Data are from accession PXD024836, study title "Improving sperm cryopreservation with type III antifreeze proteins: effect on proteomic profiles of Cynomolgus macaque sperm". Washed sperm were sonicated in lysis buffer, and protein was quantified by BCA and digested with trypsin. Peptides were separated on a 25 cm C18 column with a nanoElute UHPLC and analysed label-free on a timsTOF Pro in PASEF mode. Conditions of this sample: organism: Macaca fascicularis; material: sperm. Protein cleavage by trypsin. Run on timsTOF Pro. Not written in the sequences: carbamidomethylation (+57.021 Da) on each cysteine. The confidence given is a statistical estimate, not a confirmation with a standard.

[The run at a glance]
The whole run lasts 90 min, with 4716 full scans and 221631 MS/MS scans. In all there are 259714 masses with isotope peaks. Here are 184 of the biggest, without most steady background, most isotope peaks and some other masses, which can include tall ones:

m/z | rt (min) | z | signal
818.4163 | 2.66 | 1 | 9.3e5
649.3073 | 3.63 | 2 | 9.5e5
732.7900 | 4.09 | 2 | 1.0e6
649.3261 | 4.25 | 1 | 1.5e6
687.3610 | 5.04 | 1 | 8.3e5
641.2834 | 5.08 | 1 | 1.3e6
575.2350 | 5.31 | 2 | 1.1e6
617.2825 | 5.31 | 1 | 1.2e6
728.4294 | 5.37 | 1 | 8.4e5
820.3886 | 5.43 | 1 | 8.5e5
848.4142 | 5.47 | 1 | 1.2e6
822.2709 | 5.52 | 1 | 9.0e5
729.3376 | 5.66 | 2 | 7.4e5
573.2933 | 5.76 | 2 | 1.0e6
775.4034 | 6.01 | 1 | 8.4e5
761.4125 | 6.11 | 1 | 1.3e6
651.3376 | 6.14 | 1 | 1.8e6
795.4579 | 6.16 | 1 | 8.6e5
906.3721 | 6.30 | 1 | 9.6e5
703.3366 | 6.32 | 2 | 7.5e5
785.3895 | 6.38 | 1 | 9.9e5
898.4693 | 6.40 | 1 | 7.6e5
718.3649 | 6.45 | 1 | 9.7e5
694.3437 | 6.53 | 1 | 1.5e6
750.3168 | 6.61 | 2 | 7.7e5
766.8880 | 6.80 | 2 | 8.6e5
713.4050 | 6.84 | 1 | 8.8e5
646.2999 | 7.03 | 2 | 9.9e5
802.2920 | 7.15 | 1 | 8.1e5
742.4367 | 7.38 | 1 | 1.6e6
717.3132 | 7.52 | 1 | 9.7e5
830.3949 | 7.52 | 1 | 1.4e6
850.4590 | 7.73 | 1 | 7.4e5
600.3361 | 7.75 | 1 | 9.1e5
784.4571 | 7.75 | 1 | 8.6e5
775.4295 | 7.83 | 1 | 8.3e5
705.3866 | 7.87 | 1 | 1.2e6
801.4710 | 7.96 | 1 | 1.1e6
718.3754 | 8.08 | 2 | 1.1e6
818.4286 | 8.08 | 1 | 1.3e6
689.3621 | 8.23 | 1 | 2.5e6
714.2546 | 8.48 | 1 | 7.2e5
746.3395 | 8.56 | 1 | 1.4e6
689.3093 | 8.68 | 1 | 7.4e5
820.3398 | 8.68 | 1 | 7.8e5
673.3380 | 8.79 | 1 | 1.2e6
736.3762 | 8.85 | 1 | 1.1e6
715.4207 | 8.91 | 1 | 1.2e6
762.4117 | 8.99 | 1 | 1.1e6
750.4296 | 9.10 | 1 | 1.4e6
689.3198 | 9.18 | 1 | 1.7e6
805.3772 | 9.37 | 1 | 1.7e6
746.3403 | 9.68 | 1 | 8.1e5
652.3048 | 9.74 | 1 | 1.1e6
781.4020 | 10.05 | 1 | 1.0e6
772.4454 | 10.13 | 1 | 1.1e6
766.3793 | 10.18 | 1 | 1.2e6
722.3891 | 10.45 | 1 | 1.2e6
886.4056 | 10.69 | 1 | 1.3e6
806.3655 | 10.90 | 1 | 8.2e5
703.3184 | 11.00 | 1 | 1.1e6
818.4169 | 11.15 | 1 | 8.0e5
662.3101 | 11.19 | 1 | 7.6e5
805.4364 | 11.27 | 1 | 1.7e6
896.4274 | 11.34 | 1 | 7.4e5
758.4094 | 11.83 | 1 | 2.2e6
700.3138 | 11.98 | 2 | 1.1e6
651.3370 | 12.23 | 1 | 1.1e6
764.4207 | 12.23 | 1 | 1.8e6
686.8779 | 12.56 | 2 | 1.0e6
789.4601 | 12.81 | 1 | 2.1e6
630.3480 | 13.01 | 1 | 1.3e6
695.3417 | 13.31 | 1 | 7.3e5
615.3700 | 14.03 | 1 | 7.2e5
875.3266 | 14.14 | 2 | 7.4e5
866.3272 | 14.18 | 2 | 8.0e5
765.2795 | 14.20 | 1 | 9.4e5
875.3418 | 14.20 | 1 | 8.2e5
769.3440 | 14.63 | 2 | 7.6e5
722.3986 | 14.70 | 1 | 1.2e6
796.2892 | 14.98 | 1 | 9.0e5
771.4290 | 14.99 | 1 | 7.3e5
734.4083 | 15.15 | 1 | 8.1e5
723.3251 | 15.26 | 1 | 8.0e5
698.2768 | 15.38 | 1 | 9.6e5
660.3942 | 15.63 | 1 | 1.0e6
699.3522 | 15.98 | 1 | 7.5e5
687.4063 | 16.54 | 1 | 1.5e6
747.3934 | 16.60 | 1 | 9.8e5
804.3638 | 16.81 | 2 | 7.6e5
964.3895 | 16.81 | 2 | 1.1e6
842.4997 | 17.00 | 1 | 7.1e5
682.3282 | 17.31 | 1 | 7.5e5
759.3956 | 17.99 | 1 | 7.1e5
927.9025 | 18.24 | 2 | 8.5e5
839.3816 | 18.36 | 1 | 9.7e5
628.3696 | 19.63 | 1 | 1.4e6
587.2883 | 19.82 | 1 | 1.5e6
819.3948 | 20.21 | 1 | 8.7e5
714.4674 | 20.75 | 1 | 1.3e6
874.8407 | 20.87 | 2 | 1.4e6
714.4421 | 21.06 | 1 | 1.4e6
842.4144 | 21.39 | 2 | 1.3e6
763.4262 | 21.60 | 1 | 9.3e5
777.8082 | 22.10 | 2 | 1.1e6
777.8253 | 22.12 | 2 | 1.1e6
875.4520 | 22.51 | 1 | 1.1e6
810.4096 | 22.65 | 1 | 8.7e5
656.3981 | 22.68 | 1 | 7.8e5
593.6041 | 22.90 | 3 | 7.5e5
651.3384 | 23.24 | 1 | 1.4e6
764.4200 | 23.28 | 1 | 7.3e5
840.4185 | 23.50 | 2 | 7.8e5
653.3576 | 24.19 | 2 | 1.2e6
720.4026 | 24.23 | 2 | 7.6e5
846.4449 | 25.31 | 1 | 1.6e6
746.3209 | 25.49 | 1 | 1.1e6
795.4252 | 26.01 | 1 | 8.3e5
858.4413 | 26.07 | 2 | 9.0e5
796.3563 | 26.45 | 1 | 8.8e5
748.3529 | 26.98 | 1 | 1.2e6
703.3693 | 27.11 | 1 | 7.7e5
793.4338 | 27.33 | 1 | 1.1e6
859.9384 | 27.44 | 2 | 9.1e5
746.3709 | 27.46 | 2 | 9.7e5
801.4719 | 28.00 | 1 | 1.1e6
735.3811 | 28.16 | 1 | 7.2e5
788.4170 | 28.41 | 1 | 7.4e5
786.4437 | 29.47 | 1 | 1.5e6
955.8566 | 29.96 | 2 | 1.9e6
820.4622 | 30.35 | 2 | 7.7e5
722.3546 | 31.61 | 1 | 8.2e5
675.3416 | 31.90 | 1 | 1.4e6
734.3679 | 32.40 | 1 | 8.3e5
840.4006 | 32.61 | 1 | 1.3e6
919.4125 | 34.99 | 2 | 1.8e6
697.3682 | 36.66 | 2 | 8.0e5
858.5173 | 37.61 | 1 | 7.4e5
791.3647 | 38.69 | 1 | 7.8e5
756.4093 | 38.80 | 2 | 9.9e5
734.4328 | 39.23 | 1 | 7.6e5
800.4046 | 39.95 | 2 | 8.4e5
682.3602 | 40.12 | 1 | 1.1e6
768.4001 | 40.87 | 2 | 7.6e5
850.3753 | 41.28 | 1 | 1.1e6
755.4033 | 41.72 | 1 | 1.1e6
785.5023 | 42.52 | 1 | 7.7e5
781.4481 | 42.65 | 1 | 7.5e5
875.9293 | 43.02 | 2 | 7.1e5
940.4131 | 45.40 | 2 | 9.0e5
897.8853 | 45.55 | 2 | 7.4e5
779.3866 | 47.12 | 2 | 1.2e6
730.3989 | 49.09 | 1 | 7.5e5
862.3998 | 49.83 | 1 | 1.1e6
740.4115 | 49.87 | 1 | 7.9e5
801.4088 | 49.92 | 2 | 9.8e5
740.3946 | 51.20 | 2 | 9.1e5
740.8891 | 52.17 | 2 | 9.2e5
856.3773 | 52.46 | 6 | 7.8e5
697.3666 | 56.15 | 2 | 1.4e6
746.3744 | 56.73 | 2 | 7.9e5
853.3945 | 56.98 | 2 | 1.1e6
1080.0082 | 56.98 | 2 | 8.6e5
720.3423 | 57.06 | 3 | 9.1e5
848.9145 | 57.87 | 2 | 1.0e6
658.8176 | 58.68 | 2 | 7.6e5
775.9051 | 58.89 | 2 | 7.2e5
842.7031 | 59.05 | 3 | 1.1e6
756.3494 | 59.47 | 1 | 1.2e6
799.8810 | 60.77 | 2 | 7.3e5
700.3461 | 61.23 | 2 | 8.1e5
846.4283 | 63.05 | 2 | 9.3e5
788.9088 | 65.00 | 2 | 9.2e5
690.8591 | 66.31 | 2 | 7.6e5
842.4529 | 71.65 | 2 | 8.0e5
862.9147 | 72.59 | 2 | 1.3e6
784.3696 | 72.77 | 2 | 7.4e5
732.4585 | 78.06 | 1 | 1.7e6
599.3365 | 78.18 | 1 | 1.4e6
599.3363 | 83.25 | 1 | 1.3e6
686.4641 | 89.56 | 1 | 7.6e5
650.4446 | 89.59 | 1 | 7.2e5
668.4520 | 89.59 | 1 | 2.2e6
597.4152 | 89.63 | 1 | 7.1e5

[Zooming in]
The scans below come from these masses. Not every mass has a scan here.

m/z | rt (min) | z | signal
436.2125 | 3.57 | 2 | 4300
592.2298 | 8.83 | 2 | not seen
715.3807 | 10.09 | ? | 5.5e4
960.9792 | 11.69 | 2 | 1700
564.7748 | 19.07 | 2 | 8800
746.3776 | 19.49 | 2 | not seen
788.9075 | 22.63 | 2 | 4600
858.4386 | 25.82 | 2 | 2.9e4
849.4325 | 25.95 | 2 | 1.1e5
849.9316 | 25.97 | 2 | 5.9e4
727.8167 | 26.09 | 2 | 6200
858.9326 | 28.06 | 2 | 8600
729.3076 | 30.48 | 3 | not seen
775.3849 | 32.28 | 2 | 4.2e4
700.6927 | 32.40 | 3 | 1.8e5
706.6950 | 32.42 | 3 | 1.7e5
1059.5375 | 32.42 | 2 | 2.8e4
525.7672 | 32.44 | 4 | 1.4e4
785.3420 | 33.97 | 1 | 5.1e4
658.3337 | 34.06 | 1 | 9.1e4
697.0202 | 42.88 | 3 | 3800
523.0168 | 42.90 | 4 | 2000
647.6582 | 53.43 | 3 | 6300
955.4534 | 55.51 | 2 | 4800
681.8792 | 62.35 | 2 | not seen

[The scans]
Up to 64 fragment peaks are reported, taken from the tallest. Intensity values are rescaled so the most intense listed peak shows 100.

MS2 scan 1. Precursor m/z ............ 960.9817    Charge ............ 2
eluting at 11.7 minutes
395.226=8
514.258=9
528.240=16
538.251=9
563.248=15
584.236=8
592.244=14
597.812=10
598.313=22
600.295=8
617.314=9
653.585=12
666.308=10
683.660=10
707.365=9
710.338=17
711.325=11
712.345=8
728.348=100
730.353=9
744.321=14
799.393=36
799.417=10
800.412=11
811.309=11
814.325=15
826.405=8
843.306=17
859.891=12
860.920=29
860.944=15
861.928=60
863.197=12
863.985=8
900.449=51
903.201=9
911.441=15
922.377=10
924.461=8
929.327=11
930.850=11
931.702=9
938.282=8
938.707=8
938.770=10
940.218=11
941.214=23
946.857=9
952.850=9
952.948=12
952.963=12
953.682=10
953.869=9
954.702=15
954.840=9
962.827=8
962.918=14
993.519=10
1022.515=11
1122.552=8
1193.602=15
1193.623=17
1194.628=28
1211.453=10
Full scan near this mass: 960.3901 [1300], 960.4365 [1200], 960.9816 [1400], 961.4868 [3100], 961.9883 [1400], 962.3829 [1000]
Candidate: VTPSQSQPPVTPSQSQPR - 90%
Matched peaks: y7 799.417, y8 900.449, y11 1193.623, y16++ 860.944, y17++ 911.441, b6 600.295, b7 728.348, b11 1122.552, b7-H2O 710.338, b7-NH3 711.325, internal-PPVT 395.226, internal-PSQSQ 528.240

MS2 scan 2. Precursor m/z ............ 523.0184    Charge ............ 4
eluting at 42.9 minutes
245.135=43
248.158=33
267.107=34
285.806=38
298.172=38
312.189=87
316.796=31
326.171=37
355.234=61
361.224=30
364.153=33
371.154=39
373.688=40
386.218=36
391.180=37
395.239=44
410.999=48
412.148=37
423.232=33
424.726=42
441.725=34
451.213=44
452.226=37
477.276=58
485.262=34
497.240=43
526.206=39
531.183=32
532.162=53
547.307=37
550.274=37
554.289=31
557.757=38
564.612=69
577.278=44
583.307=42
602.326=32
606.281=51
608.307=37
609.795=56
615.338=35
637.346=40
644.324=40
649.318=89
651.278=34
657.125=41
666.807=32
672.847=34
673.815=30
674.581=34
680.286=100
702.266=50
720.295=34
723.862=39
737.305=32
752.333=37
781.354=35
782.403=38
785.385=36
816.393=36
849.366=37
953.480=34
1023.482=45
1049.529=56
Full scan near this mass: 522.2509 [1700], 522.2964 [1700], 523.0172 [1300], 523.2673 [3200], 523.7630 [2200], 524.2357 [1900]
Candidate: not identified

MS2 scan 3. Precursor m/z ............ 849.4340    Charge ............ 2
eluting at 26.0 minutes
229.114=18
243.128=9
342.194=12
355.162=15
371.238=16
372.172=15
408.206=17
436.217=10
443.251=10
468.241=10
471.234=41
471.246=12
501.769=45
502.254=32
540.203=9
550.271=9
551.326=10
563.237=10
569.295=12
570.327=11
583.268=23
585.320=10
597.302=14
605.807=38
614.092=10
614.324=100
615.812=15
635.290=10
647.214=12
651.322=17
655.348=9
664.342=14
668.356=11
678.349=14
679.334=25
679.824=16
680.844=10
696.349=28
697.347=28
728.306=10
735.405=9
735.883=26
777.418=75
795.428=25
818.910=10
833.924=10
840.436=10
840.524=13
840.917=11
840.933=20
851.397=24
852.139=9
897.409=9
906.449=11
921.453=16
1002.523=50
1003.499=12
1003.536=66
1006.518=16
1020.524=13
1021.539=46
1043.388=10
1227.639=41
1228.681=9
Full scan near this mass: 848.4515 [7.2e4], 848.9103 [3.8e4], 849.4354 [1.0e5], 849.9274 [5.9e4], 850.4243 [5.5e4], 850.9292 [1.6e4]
Candidate: VEIEPQPQPEPT[Dehydrated]PVR - 35%; else something else - 65%
Matched peaks: y3 371.238, y5 551.326, y7 777.418, y9 1002.523, y9++ 501.769, y11 1227.639, y11++ 614.324, b2 229.114, b3 342.194, b4 471.246, b6 696.349, b8 921.453, y11-NH3++ 605.807, b6-H2O 678.349, b6-NH3 679.334, a6 668.356, prec-H2O++ 840.436, prec-NH3++ 840.933, internal-EIE 372.172, internal-IEPQ 468.241

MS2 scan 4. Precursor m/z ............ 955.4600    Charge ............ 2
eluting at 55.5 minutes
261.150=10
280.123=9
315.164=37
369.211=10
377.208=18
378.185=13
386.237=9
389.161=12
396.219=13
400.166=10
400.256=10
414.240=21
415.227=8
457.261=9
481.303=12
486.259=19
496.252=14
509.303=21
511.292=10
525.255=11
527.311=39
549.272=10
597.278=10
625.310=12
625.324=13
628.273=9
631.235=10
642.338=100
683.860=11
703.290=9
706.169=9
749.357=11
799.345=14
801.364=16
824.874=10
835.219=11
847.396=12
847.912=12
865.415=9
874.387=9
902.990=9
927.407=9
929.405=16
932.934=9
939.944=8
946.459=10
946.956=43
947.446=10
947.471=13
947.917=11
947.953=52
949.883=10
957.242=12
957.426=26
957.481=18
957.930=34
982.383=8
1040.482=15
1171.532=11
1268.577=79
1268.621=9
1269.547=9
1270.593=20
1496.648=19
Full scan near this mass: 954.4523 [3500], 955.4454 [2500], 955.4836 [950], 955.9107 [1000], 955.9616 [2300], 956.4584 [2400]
Candidate: QSVVLDPMLQDSTFSSR - 99%
Matched peaks: y4 496.252, y7 799.345, y8 927.407, y9 1040.482, y10 1171.532, y11 1268.577, y15++ 847.912, b3 315.164, b5 527.311, b6 642.338, b4-H2O 396.219, b5-H2O 509.303, b6-NH3 625.324, prec-H2O++ 946.459, prec-NH3++ 946.956

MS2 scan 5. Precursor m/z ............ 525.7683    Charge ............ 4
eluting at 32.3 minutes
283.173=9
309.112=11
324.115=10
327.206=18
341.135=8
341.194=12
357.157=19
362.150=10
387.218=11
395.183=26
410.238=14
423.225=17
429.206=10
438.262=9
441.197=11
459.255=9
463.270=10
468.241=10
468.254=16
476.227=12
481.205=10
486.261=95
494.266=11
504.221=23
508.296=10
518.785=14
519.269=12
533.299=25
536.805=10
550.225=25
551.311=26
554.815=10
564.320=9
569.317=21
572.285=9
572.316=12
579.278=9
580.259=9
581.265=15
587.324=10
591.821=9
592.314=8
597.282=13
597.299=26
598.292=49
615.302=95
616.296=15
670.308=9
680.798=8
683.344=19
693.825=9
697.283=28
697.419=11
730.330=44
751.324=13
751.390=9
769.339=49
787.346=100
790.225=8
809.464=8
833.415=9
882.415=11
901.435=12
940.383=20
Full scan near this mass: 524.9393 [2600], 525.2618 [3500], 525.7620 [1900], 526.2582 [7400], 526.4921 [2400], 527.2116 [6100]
Candidate: ELKPTKPMQFLGDEET[Dehydrated]VR - 25%; else ELKPTKPMQFLGDEE[Dehydrated]TVR - 15%; else something else - 60%
The site of the modification is ambiguous.
Matched peaks under the best match: y4 486.261, y5 615.302, y6 730.330, y7 787.346, b5 569.317, b6 697.419, y4-H2O 468.254, y5-H2O 597.299, y6-NH3++ 357.157, y7-H2O 769.339, y8-H2O 882.415, y10-H2O++ 579.278, y12-NH3++ 693.825, b5-H2O 551.311, b10-H2O++ 591.821, b10-NH3++ 592.314, internal-PMQF 504.221, internal-PTKPMQ 683.344

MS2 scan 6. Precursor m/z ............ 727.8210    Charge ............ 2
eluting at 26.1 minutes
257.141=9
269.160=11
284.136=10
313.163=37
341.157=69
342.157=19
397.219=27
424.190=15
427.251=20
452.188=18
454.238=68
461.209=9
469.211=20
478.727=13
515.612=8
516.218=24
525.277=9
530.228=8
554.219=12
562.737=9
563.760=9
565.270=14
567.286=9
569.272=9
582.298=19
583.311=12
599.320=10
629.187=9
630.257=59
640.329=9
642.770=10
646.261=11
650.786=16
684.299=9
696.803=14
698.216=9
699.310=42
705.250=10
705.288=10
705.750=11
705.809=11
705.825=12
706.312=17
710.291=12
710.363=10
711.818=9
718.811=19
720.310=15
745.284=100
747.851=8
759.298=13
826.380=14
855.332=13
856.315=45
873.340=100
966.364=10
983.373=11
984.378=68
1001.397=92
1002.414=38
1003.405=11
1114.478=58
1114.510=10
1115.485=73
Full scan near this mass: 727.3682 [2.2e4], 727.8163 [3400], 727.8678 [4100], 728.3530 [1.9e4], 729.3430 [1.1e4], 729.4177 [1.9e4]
Candidate: GPWLQQDNCSLH - 99%
Matched peaks: y2 269.160, y4 516.218, y5 630.257, y6 745.284, y7 873.340, y8 1001.397, y9 1114.478, y10++ 650.786, y11++ 699.310, b3 341.157, b4 454.238, b5 582.298, b6 710.363, y7-H2O 855.332, y7-NH3 856.315, y8-H2O 983.373, y8-NH3 984.378, b5-NH3 565.270, a3 313.163, prec-H2O++ 718.811, internal-PW 284.136, internal-PWL 397.219, internal-PWLQ 525.277, y9 isotope 1115.485

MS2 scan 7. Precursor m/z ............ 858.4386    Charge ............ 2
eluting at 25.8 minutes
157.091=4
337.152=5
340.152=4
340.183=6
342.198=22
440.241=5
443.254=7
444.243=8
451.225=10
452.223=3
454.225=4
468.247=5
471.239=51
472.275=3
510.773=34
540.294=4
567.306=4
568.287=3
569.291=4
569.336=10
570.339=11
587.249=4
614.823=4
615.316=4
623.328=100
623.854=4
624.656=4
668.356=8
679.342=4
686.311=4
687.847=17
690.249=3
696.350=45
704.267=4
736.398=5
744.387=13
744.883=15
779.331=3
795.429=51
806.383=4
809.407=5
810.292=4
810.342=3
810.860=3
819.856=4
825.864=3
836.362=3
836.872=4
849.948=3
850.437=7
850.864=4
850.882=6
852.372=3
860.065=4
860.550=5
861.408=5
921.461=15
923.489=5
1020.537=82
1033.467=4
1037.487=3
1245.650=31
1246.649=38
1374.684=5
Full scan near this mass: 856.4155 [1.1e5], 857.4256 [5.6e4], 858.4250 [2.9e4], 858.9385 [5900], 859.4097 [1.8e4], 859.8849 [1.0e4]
Candidate: VEIEPQPQPEPTPVR - 99%
Matched peaks: y5 569.336, y7 795.429, y8 923.489, y9 1020.537, y9++ 510.773, y11 1245.650, y11++ 623.328, y12 1374.684, y12++ 687.847, y13++ 744.387, b3 342.198, b4 471.239, b5 568.287, b6 696.350, b8 921.461, y12-NH3++ 679.342, a6 668.356, internal-IEP 340.183, internal-PQPQ 451.225, y13++ isotope 744.883, y11 isotope 1246.649

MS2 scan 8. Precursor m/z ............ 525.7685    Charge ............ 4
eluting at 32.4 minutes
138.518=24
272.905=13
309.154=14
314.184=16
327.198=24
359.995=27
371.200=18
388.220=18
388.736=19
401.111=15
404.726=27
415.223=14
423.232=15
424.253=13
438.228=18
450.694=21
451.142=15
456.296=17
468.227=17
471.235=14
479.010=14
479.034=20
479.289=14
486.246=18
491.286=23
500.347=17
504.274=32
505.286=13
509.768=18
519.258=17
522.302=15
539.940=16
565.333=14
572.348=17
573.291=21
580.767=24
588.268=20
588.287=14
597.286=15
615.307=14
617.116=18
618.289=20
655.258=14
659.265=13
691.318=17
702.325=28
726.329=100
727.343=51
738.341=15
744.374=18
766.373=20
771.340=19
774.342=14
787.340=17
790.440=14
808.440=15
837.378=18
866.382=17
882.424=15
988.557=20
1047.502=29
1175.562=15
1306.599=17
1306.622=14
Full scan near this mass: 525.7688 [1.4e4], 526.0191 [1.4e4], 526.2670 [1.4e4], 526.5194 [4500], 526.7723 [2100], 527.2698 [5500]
Candidate: ELKPTKPMQFLGDE[Dehydrated]ETVR - 30%; else ELKPTKPMQFLGD[Dehydrated]EETVR - 5%; else something else - 65%
The site of the modification is ambiguous.
Matched peaks under the best match: y4 504.274, y5 615.307, y9 1047.502, y10 1175.562, y10++ 588.287, y11 1306.599, y12++ 702.325, y13++ 766.373, y5-H2O 597.286, y8-H2O 882.424, b7-H2O++ 388.736

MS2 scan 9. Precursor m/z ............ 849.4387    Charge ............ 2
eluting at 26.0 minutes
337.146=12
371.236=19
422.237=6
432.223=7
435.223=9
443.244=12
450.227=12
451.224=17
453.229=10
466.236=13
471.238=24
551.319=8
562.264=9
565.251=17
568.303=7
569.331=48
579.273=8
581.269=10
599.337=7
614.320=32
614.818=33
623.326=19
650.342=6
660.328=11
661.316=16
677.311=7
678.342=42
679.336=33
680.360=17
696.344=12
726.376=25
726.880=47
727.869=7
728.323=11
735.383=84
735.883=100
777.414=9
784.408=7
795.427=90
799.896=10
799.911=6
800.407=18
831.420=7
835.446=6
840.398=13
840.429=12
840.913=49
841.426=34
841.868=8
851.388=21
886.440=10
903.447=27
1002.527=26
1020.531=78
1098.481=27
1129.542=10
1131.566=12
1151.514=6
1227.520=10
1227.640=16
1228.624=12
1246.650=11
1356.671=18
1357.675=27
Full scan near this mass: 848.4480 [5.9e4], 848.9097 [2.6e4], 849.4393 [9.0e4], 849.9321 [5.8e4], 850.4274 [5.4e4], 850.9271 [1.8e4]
Relative to scan 7, the neutral mass is about 18.00 Da lighter. Shared peaks include scan 7's y5, y7, y9 and y11++. Moved by the same mass, divided by the ion's charge: that scan's b4 to 453.229, b6 to 678.342, b8 to 903.447, y12 to 1356.671, y13++ to 735.383.
Candidate: VEIE[Dehydrated]PQPQPEPTPVR - 75%; else VE[Dehydrated]IEPQPQPEPTPVR - 5%; else something else - 20%
The site of the modification is ambiguous.
Matched peaks under the best match: y3 371.236, y5 569.331, y7 795.427, y9 1020.531, y11++ 623.326, y12 1356.671, y13++ 735.383, y14++ 799.911, b4 453.229, b6 678.342, b8 903.447, b10 1129.542, y5-H2O 551.319, y6-H2O 680.360, y7-H2O 777.414, y9-H2O 1002.527, y10-NH3 1131.566, y11-H2O 1227.640, y11-NH3 1228.624, y11-H2O++ 614.320, y11-NH3++ 614.818, y13-H2O++ 726.376, b4-H2O 435.223, b6-H2O 660.328, b6-NH3 661.316, a6 650.342, prec-H2O++ 840.429, internal-E[Dehydrated]PQ 337.146, internal-IE[Dehydrated]PQ 450.227, internal-PQPQ 451.224, y13++ isotope 735.883, y12 isotope 1357.675

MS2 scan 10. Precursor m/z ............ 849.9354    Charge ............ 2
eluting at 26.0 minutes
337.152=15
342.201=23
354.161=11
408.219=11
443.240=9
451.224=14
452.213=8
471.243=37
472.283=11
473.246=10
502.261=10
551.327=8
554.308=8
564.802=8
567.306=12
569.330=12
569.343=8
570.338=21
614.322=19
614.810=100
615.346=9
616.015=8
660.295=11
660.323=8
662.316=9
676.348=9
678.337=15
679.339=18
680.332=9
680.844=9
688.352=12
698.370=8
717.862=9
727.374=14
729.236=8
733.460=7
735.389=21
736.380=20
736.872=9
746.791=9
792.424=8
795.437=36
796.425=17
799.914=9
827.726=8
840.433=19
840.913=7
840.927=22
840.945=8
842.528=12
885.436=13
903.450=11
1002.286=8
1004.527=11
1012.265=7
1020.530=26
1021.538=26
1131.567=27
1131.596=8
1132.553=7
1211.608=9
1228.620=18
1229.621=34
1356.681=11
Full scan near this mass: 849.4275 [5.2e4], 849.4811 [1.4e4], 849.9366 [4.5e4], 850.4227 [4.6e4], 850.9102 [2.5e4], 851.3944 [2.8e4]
Candidate: VEIEPQ[Ammonia-loss]PQPEPTPVR - 50%; else VEIEPQPQ[Ammonia-loss]PEPTPVR - 25%; else something else - 25%
The site of the modification is ambiguous.
Matched peaks under the best match: y4 472.283, y5 569.343, y6 698.370, y7 795.437, y9 1020.530, y10 1131.567, y11 1228.620, y11++ 614.810, b3 342.201, b4 471.243, b6 679.339, y5-H2O 551.327, y9-NH3++ 502.261, y11-NH3 1211.608, y13-NH3++ 727.374, b6-NH3 662.316, prec-H2O++ 840.927, internal-PQPE 452.213, internal-PQ[Ammonia-loss]PQPE 660.295, y9 isotope 1021.538

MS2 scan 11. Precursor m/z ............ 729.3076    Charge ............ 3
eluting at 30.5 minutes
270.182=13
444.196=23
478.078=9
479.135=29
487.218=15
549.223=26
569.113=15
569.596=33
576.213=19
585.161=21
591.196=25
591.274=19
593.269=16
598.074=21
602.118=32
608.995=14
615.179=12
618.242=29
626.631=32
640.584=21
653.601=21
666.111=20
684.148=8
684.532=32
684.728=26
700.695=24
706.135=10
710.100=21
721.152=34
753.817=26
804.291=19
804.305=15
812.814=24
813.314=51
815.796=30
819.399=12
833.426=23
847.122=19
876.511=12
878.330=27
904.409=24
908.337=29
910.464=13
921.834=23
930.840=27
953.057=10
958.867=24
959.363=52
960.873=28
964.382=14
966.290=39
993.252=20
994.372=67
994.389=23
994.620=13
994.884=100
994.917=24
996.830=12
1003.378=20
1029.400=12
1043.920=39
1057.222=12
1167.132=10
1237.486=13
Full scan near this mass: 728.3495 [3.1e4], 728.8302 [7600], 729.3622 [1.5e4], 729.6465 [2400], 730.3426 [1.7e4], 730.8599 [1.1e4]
Candidate: VVAYEGQSWHDYCFHCK - 80%; else something else - 20%
Matched peaks: y3 444.196, y4 591.274, y7 1029.400, y12++ 812.814, y14++ 958.867, y15++ 994.389, y16++ 1043.920, b3 270.182, y12-NH3++ 804.305, y14++ isotope 959.363

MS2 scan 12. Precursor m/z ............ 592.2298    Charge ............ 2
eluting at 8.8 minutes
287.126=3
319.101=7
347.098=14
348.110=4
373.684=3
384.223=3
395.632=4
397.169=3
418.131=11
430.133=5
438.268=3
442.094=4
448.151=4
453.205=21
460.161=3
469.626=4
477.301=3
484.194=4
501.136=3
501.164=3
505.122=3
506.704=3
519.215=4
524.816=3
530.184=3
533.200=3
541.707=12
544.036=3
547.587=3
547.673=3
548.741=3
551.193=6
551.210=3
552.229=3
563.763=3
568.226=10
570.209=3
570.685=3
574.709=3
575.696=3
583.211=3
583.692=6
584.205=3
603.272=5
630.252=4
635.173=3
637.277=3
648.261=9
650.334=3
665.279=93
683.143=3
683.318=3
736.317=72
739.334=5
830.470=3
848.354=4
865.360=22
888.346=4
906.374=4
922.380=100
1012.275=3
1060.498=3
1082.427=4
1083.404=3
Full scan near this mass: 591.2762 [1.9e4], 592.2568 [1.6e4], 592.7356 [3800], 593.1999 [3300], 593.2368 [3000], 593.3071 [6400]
Candidate: TCGEAPDYDR - 99%
Matched peaks: y3 453.205, y4 568.226, y5 665.279, y6 736.317, y7 865.360, y8 922.380, y9 1082.427, y9++ 541.707, b3 319.101, b4 448.151, y4-NH3 551.210, y5-NH3 648.261, y9-NH3++ 533.200, b4-H2O 430.133, b5-H2O 501.164, internal-CGE 347.098, internal-CGEA 418.131

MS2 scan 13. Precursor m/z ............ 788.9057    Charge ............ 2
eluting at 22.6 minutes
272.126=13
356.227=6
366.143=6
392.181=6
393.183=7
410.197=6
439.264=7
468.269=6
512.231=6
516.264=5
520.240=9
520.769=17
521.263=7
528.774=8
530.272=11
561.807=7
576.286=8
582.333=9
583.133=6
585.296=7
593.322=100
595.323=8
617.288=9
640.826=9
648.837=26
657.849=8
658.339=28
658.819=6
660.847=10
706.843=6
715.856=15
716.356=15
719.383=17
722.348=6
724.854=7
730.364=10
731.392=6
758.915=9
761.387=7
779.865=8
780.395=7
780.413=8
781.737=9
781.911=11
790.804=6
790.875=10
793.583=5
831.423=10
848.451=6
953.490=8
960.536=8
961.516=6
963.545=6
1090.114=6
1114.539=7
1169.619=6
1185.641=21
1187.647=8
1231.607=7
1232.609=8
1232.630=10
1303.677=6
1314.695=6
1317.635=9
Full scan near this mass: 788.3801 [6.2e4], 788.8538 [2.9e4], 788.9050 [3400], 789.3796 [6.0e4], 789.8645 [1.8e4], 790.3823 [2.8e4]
Candidate: VYEPQLQHHVAQK - 99%
Matched peaks: y5 582.333, y6 719.383, y8 960.536, y10 1185.641, y10++ 593.322, y11 1314.695, y11++ 657.849, b3 392.181, b5 617.288, b6 730.364, b10 1231.607, b12++ 715.856, y11-H2O++ 648.837, b9-H2O 1114.539, b12-H2O++ 706.843, prec-NH3++ 780.395, internal-LQHH 516.264, b12++ isotope 716.356, b10 isotope 1232.609

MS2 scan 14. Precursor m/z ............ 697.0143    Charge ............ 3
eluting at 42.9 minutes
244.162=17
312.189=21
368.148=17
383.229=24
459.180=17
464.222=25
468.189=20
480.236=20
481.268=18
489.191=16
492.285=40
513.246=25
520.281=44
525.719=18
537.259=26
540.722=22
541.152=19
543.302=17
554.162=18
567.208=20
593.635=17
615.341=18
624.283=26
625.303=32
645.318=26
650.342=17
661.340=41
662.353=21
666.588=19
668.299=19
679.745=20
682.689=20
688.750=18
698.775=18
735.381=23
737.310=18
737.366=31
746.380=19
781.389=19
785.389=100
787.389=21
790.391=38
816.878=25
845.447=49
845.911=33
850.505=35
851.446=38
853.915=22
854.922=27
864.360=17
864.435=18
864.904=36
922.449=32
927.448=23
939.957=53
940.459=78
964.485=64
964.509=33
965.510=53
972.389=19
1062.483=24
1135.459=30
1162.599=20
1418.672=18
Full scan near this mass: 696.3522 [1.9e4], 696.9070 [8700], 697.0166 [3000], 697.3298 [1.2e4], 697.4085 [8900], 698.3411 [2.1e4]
Candidate: PITAHPEVFGLHENADITK - 90%
Matched peaks: y6 661.340, y7 790.391, y8 927.448, y8++ 464.222, y14++ 785.389, y15++ 853.915, y17++ 939.957, b3 312.189, b4 383.229, b5 520.281, b7 746.380, b8 845.447, b11 1162.599, b12++ 650.342, b16++ 864.904, a5 492.285, y17++ isotope 940.459

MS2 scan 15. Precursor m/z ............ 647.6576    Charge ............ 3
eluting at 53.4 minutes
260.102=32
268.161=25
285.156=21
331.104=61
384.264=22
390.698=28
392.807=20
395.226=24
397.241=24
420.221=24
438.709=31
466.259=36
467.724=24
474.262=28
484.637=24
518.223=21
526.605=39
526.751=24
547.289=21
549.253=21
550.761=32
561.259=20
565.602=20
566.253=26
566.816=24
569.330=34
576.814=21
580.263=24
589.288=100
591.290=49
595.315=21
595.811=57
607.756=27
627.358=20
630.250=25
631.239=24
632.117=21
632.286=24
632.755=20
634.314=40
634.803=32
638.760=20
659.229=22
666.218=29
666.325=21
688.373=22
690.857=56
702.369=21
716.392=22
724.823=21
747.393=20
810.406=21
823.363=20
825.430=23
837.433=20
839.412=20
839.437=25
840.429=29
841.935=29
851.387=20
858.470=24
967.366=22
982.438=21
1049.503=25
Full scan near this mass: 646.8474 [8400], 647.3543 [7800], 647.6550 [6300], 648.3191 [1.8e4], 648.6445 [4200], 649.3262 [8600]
Candidate: VCSTLLGLEEHLN[Deamidated]ALDR - 99%
Matched peaks: y4 474.262, y5 589.288, y6 702.369, y7 839.437, y7++ 420.221, y9++ 549.253, y11++ 634.314, y12++ 690.857, y13++ 747.393, b2 260.102, b5 561.259

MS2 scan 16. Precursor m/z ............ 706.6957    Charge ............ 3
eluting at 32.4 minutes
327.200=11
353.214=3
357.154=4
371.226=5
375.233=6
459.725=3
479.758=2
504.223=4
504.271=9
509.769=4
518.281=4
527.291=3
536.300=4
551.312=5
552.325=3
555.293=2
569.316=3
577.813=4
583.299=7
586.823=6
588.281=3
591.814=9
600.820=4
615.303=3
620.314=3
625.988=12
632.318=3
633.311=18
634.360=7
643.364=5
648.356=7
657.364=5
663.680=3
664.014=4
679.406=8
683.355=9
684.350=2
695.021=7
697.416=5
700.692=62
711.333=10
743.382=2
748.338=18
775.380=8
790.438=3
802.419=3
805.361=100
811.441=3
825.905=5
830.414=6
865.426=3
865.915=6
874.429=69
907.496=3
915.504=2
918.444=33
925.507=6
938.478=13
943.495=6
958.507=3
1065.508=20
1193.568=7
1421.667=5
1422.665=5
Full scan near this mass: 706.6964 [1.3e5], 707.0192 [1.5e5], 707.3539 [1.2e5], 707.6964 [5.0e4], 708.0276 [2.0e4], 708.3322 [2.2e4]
Candidate: ELKPTKPMQFLGDEETVR - 99%
Matched peaks: y3 375.233, y4 504.271, y5 633.311, y6 748.338, y7 805.361, y8 918.444, y8++ 459.725, y9 1065.508, y10 1193.568, y12 1421.667, y12++ 711.333, y13++ 775.380, y14++ 825.905, y15++ 874.429, y16++ 938.478, y16+++ 625.988, y17+++ 663.680, b3 371.226, b6 697.416, b8 925.507, b9++ 527.291, b10++ 600.820, b11++ 657.364, b13++ 743.382, y5-H2O 615.303, y10-H2O++ 588.281, y15-H2O++ 865.426, y15-NH3++ 865.915, b3-H2O 353.214, b5-H2O 551.312, b6-H2O 679.406, b8-H2O 907.496, b9-H2O++ 518.281, b10-H2O++ 591.814, b11-H2O++ 648.356, prec-H2O+++ 700.692, internal-KPT 327.200, internal-PMQ 357.154, internal-PMQF 504.223, internal-PTKPM 555.293, y17+++ isotope 664.014, y12 isotope 1422.665

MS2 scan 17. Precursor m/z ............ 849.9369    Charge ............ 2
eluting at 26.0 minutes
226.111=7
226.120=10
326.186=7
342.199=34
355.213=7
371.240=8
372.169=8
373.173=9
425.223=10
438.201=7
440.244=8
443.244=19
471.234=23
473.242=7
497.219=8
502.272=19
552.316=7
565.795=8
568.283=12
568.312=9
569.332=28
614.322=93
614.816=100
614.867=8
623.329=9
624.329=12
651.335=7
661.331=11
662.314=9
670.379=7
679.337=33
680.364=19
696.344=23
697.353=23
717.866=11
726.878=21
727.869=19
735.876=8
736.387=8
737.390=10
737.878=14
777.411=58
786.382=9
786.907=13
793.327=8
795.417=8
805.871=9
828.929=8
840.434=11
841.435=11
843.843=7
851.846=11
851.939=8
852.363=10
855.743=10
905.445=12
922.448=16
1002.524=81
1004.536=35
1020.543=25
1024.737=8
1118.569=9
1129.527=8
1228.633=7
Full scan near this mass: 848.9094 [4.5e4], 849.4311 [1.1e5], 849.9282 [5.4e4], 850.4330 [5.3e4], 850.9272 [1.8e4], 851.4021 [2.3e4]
Candidate: no reliable match

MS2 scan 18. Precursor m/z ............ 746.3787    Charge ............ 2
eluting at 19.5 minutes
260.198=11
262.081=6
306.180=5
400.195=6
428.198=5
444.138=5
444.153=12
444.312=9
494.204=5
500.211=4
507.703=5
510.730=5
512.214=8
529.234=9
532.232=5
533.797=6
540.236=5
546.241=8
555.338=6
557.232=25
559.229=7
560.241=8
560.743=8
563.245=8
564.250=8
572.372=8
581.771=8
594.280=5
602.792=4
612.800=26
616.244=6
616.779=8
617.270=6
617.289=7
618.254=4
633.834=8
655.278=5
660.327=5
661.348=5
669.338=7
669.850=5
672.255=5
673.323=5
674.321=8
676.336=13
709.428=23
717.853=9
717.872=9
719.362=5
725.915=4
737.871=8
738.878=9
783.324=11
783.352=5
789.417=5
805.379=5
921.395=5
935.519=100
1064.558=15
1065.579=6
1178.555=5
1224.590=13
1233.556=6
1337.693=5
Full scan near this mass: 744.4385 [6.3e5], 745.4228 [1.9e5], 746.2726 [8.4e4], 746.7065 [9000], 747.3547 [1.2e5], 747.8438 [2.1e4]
Candidate: GPLCEPEHQALLK - 99%
Matched peaks: y2 260.198, y4 444.312, y5 572.372, y6 709.428, y8 935.519, y9 1064.558, y10 1224.590, y10++ 612.800, y11++ 669.338, y12++ 717.872, b5 557.232, b7 783.324, b10++ 560.241, b11++ 616.779, b12++ 673.323, y5-NH3 555.338, y11-H2O++ 660.327, a5 529.234, prec-NH3++ 737.871, internal-PLCE 500.211, internal-PEHQAL 676.336, b10++ isotope 560.743

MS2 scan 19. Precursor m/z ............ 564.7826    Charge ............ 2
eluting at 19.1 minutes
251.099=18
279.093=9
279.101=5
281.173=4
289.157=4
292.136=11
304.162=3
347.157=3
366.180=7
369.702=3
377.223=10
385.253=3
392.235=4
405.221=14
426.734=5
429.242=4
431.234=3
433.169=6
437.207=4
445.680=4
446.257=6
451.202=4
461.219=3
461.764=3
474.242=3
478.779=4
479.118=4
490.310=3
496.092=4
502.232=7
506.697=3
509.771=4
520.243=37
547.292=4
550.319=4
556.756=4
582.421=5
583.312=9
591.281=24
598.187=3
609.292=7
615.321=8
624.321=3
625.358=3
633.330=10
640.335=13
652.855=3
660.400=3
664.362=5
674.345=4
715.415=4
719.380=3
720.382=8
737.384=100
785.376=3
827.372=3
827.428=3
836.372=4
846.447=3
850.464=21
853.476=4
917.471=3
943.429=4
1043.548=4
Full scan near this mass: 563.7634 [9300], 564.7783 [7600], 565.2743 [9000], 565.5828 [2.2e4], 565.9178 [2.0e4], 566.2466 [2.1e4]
Candidate: DYLPGHLDAK - 99%
Matched peaks: y4 446.257, y5 583.312, y6 640.335, y7 737.384, y8 850.464, b2 279.093, y7-H2O 719.380, a2 251.099, internal-PGH 292.136, internal-LPGH 405.221, internal-HLDA 437.207, internal-PGHLD 520.243, internal-PGHLDA 591.281

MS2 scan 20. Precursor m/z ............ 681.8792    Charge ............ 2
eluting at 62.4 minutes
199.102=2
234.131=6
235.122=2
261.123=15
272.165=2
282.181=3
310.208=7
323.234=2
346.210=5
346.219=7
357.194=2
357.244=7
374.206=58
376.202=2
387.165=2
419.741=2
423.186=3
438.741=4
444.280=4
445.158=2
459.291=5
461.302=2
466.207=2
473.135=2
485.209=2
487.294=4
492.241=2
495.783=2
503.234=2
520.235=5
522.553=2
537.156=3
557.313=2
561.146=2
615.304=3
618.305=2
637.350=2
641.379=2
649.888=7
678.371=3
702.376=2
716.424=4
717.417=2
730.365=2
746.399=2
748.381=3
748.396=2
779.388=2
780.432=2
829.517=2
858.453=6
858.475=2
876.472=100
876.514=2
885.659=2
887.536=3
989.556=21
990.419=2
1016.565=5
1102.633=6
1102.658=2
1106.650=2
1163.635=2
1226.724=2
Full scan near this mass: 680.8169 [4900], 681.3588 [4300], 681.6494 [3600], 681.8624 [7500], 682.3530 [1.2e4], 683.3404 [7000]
Candidate: M[Oxidation]LLIPTSFSPLK - 99%
Matched peaks: y3 357.244, y4 444.280, y6 678.371, y8 876.472, y8++ 438.741, y9 989.556, y10 1102.658, b2 261.123, b3 374.206, b4 487.294, y8-H2O 858.475, b3-CH4SO 310.208, a3 346.219, a4 459.291, internal-TSFS 423.186, internal-PTSFS 520.235

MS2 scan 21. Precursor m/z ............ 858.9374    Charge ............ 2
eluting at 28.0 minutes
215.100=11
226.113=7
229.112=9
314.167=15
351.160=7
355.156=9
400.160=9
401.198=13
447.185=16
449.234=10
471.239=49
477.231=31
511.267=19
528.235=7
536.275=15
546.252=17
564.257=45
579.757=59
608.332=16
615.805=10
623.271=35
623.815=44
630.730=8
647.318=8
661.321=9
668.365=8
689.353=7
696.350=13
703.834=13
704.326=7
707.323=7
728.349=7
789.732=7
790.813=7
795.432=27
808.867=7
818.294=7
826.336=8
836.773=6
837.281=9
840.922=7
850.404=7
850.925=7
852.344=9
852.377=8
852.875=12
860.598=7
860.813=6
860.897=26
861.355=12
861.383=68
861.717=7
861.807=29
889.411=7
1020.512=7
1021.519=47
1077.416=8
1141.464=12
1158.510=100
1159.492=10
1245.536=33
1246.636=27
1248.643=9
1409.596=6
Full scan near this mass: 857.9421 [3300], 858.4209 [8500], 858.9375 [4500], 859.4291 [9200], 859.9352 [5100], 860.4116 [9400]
Candidate: no peptide assigned

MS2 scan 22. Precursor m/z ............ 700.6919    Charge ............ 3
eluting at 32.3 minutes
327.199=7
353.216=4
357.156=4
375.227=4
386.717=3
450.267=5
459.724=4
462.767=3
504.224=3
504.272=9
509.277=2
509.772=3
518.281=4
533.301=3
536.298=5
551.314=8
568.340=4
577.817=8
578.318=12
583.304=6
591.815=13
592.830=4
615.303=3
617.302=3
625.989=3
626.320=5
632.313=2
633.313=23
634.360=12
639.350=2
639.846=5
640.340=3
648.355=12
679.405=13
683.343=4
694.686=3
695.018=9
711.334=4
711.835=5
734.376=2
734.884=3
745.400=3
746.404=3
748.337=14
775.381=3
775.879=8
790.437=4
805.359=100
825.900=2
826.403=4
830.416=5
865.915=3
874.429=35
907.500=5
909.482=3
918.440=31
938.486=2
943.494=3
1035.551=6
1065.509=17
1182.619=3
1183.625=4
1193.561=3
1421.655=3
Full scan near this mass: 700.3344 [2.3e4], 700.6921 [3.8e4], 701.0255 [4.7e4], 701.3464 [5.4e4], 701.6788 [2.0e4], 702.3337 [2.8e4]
Against scan 16, this peptide measures about 18.01 Da lighter. Recurring here: that scan's y10, y12, y12++, y13++, y14++, y15++, y16++ and y16+++. Shifted by that mass, divided by the ion's charge: scan 16's b3 to 353.216, b6 to 679.405, b8 to 907.500, b9++ to 518.281, b10++ to 591.815.
Candidate: [Glu->pyro-Glu]-ELKPTKPMQFLGDEETVR - 70%; else something else - 30%
Matched peaks: y3 375.227, y4 504.272, y5 633.313, y6 748.337, y7 805.359, y8 918.440, y8++ 459.724, y9 1065.509, y10 1193.561, y12 1421.655, y12++ 711.334, y13++ 775.381, y14++ 825.900, y15++ 874.429, y16++ 938.486, y16+++ 625.989, b3 353.216, b4 450.267, b5 551.314, b6 679.405, b8 907.500, b9 1035.551, b9++ 518.281, b10 1182.619, b10++ 591.815, b11++ 648.355, b13++ 734.376, y5-H2O 615.303, y15-NH3++ 865.915, b5-H2O 533.301, b9-H2O++ 509.277, b9-NH3++ 509.772, b10-NH3++ 583.304, b11-H2O++ 639.350, b11-NH3++ 639.846, prec-H2O+++ 694.686, prec-NH3+++ 695.018, internal-KPT 327.199, internal-PMQ 357.156, internal-PMQF 504.224, internal-PMQFL 617.302, internal-PTKPMQ 683.343, y16+++ isotope 626.320, y12++ isotope 711.835, b13++ isotope 734.884, y14++ isotope 826.403, b10 isotope 1183.625

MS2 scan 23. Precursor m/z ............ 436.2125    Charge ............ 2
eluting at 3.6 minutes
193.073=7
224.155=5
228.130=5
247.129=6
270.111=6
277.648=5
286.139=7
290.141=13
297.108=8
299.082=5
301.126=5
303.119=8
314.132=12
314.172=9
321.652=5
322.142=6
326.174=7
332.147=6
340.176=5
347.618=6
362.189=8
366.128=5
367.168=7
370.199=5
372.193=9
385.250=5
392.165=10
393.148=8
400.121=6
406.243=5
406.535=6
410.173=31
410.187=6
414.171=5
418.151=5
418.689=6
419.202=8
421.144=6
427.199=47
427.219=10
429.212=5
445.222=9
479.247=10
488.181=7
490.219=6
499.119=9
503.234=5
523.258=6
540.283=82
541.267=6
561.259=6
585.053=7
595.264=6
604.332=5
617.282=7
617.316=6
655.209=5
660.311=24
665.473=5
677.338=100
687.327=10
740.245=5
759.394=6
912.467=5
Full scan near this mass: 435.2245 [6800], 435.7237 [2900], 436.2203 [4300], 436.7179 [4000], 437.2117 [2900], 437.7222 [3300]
Candidate: GHHIHDR - 95%
Matched peaks: y2 290.141, y3 427.199, y4 540.283, y5 677.338, b3 332.147, b4 445.222, y3-NH3 410.173, y4-NH3 523.258, y5-NH3 660.311, b3-H2O 314.132, b4-H2O 427.219

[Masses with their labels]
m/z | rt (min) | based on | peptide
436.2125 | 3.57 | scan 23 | GHHIHDR
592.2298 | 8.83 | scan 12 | TCGEAPDYDR
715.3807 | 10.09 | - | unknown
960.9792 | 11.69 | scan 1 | VTPSQSQPPVTPSQSQPR
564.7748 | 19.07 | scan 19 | DYLPGHLDAK
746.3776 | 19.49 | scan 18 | GPLCEPEHQALLK
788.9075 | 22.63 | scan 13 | VYEPQLQHHVAQK
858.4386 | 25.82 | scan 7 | VEIEPQPQPEPTPVR
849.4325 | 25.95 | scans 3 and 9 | VEIE[Dehydrated]PQPQPEPTPVR (uncertain)
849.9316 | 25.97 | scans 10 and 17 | VEIEPQ[Ammonia-loss]PQPEPTPVR (only a guess)
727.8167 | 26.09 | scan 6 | GPWLQQDNCSLH
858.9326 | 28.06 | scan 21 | unknown
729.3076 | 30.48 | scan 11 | VVAYEGQSWHDYCFHCK (uncertain)
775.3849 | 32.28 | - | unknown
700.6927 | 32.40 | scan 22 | [Glu->pyro-Glu]-ELKPTKPMQFLGDEETVR (uncertain)
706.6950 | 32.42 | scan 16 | ELKPTKPMQFLGDEETVR
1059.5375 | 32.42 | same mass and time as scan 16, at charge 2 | ELKPTKPMQFLGDEETVR
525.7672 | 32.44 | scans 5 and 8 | ELKPTKPMQFLGDE[Dehydrated]ETVR (only a guess)
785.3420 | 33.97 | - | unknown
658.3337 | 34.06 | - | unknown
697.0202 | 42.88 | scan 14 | PITAHPEVFGLHENADITK
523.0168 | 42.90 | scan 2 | unknown
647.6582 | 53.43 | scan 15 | VCSTLLGLEEHLN[Deamidated]ALDR
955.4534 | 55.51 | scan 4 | QSVVLDPMLQDSTFSSR
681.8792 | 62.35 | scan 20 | M[Oxidation]LLIPTSFSPLK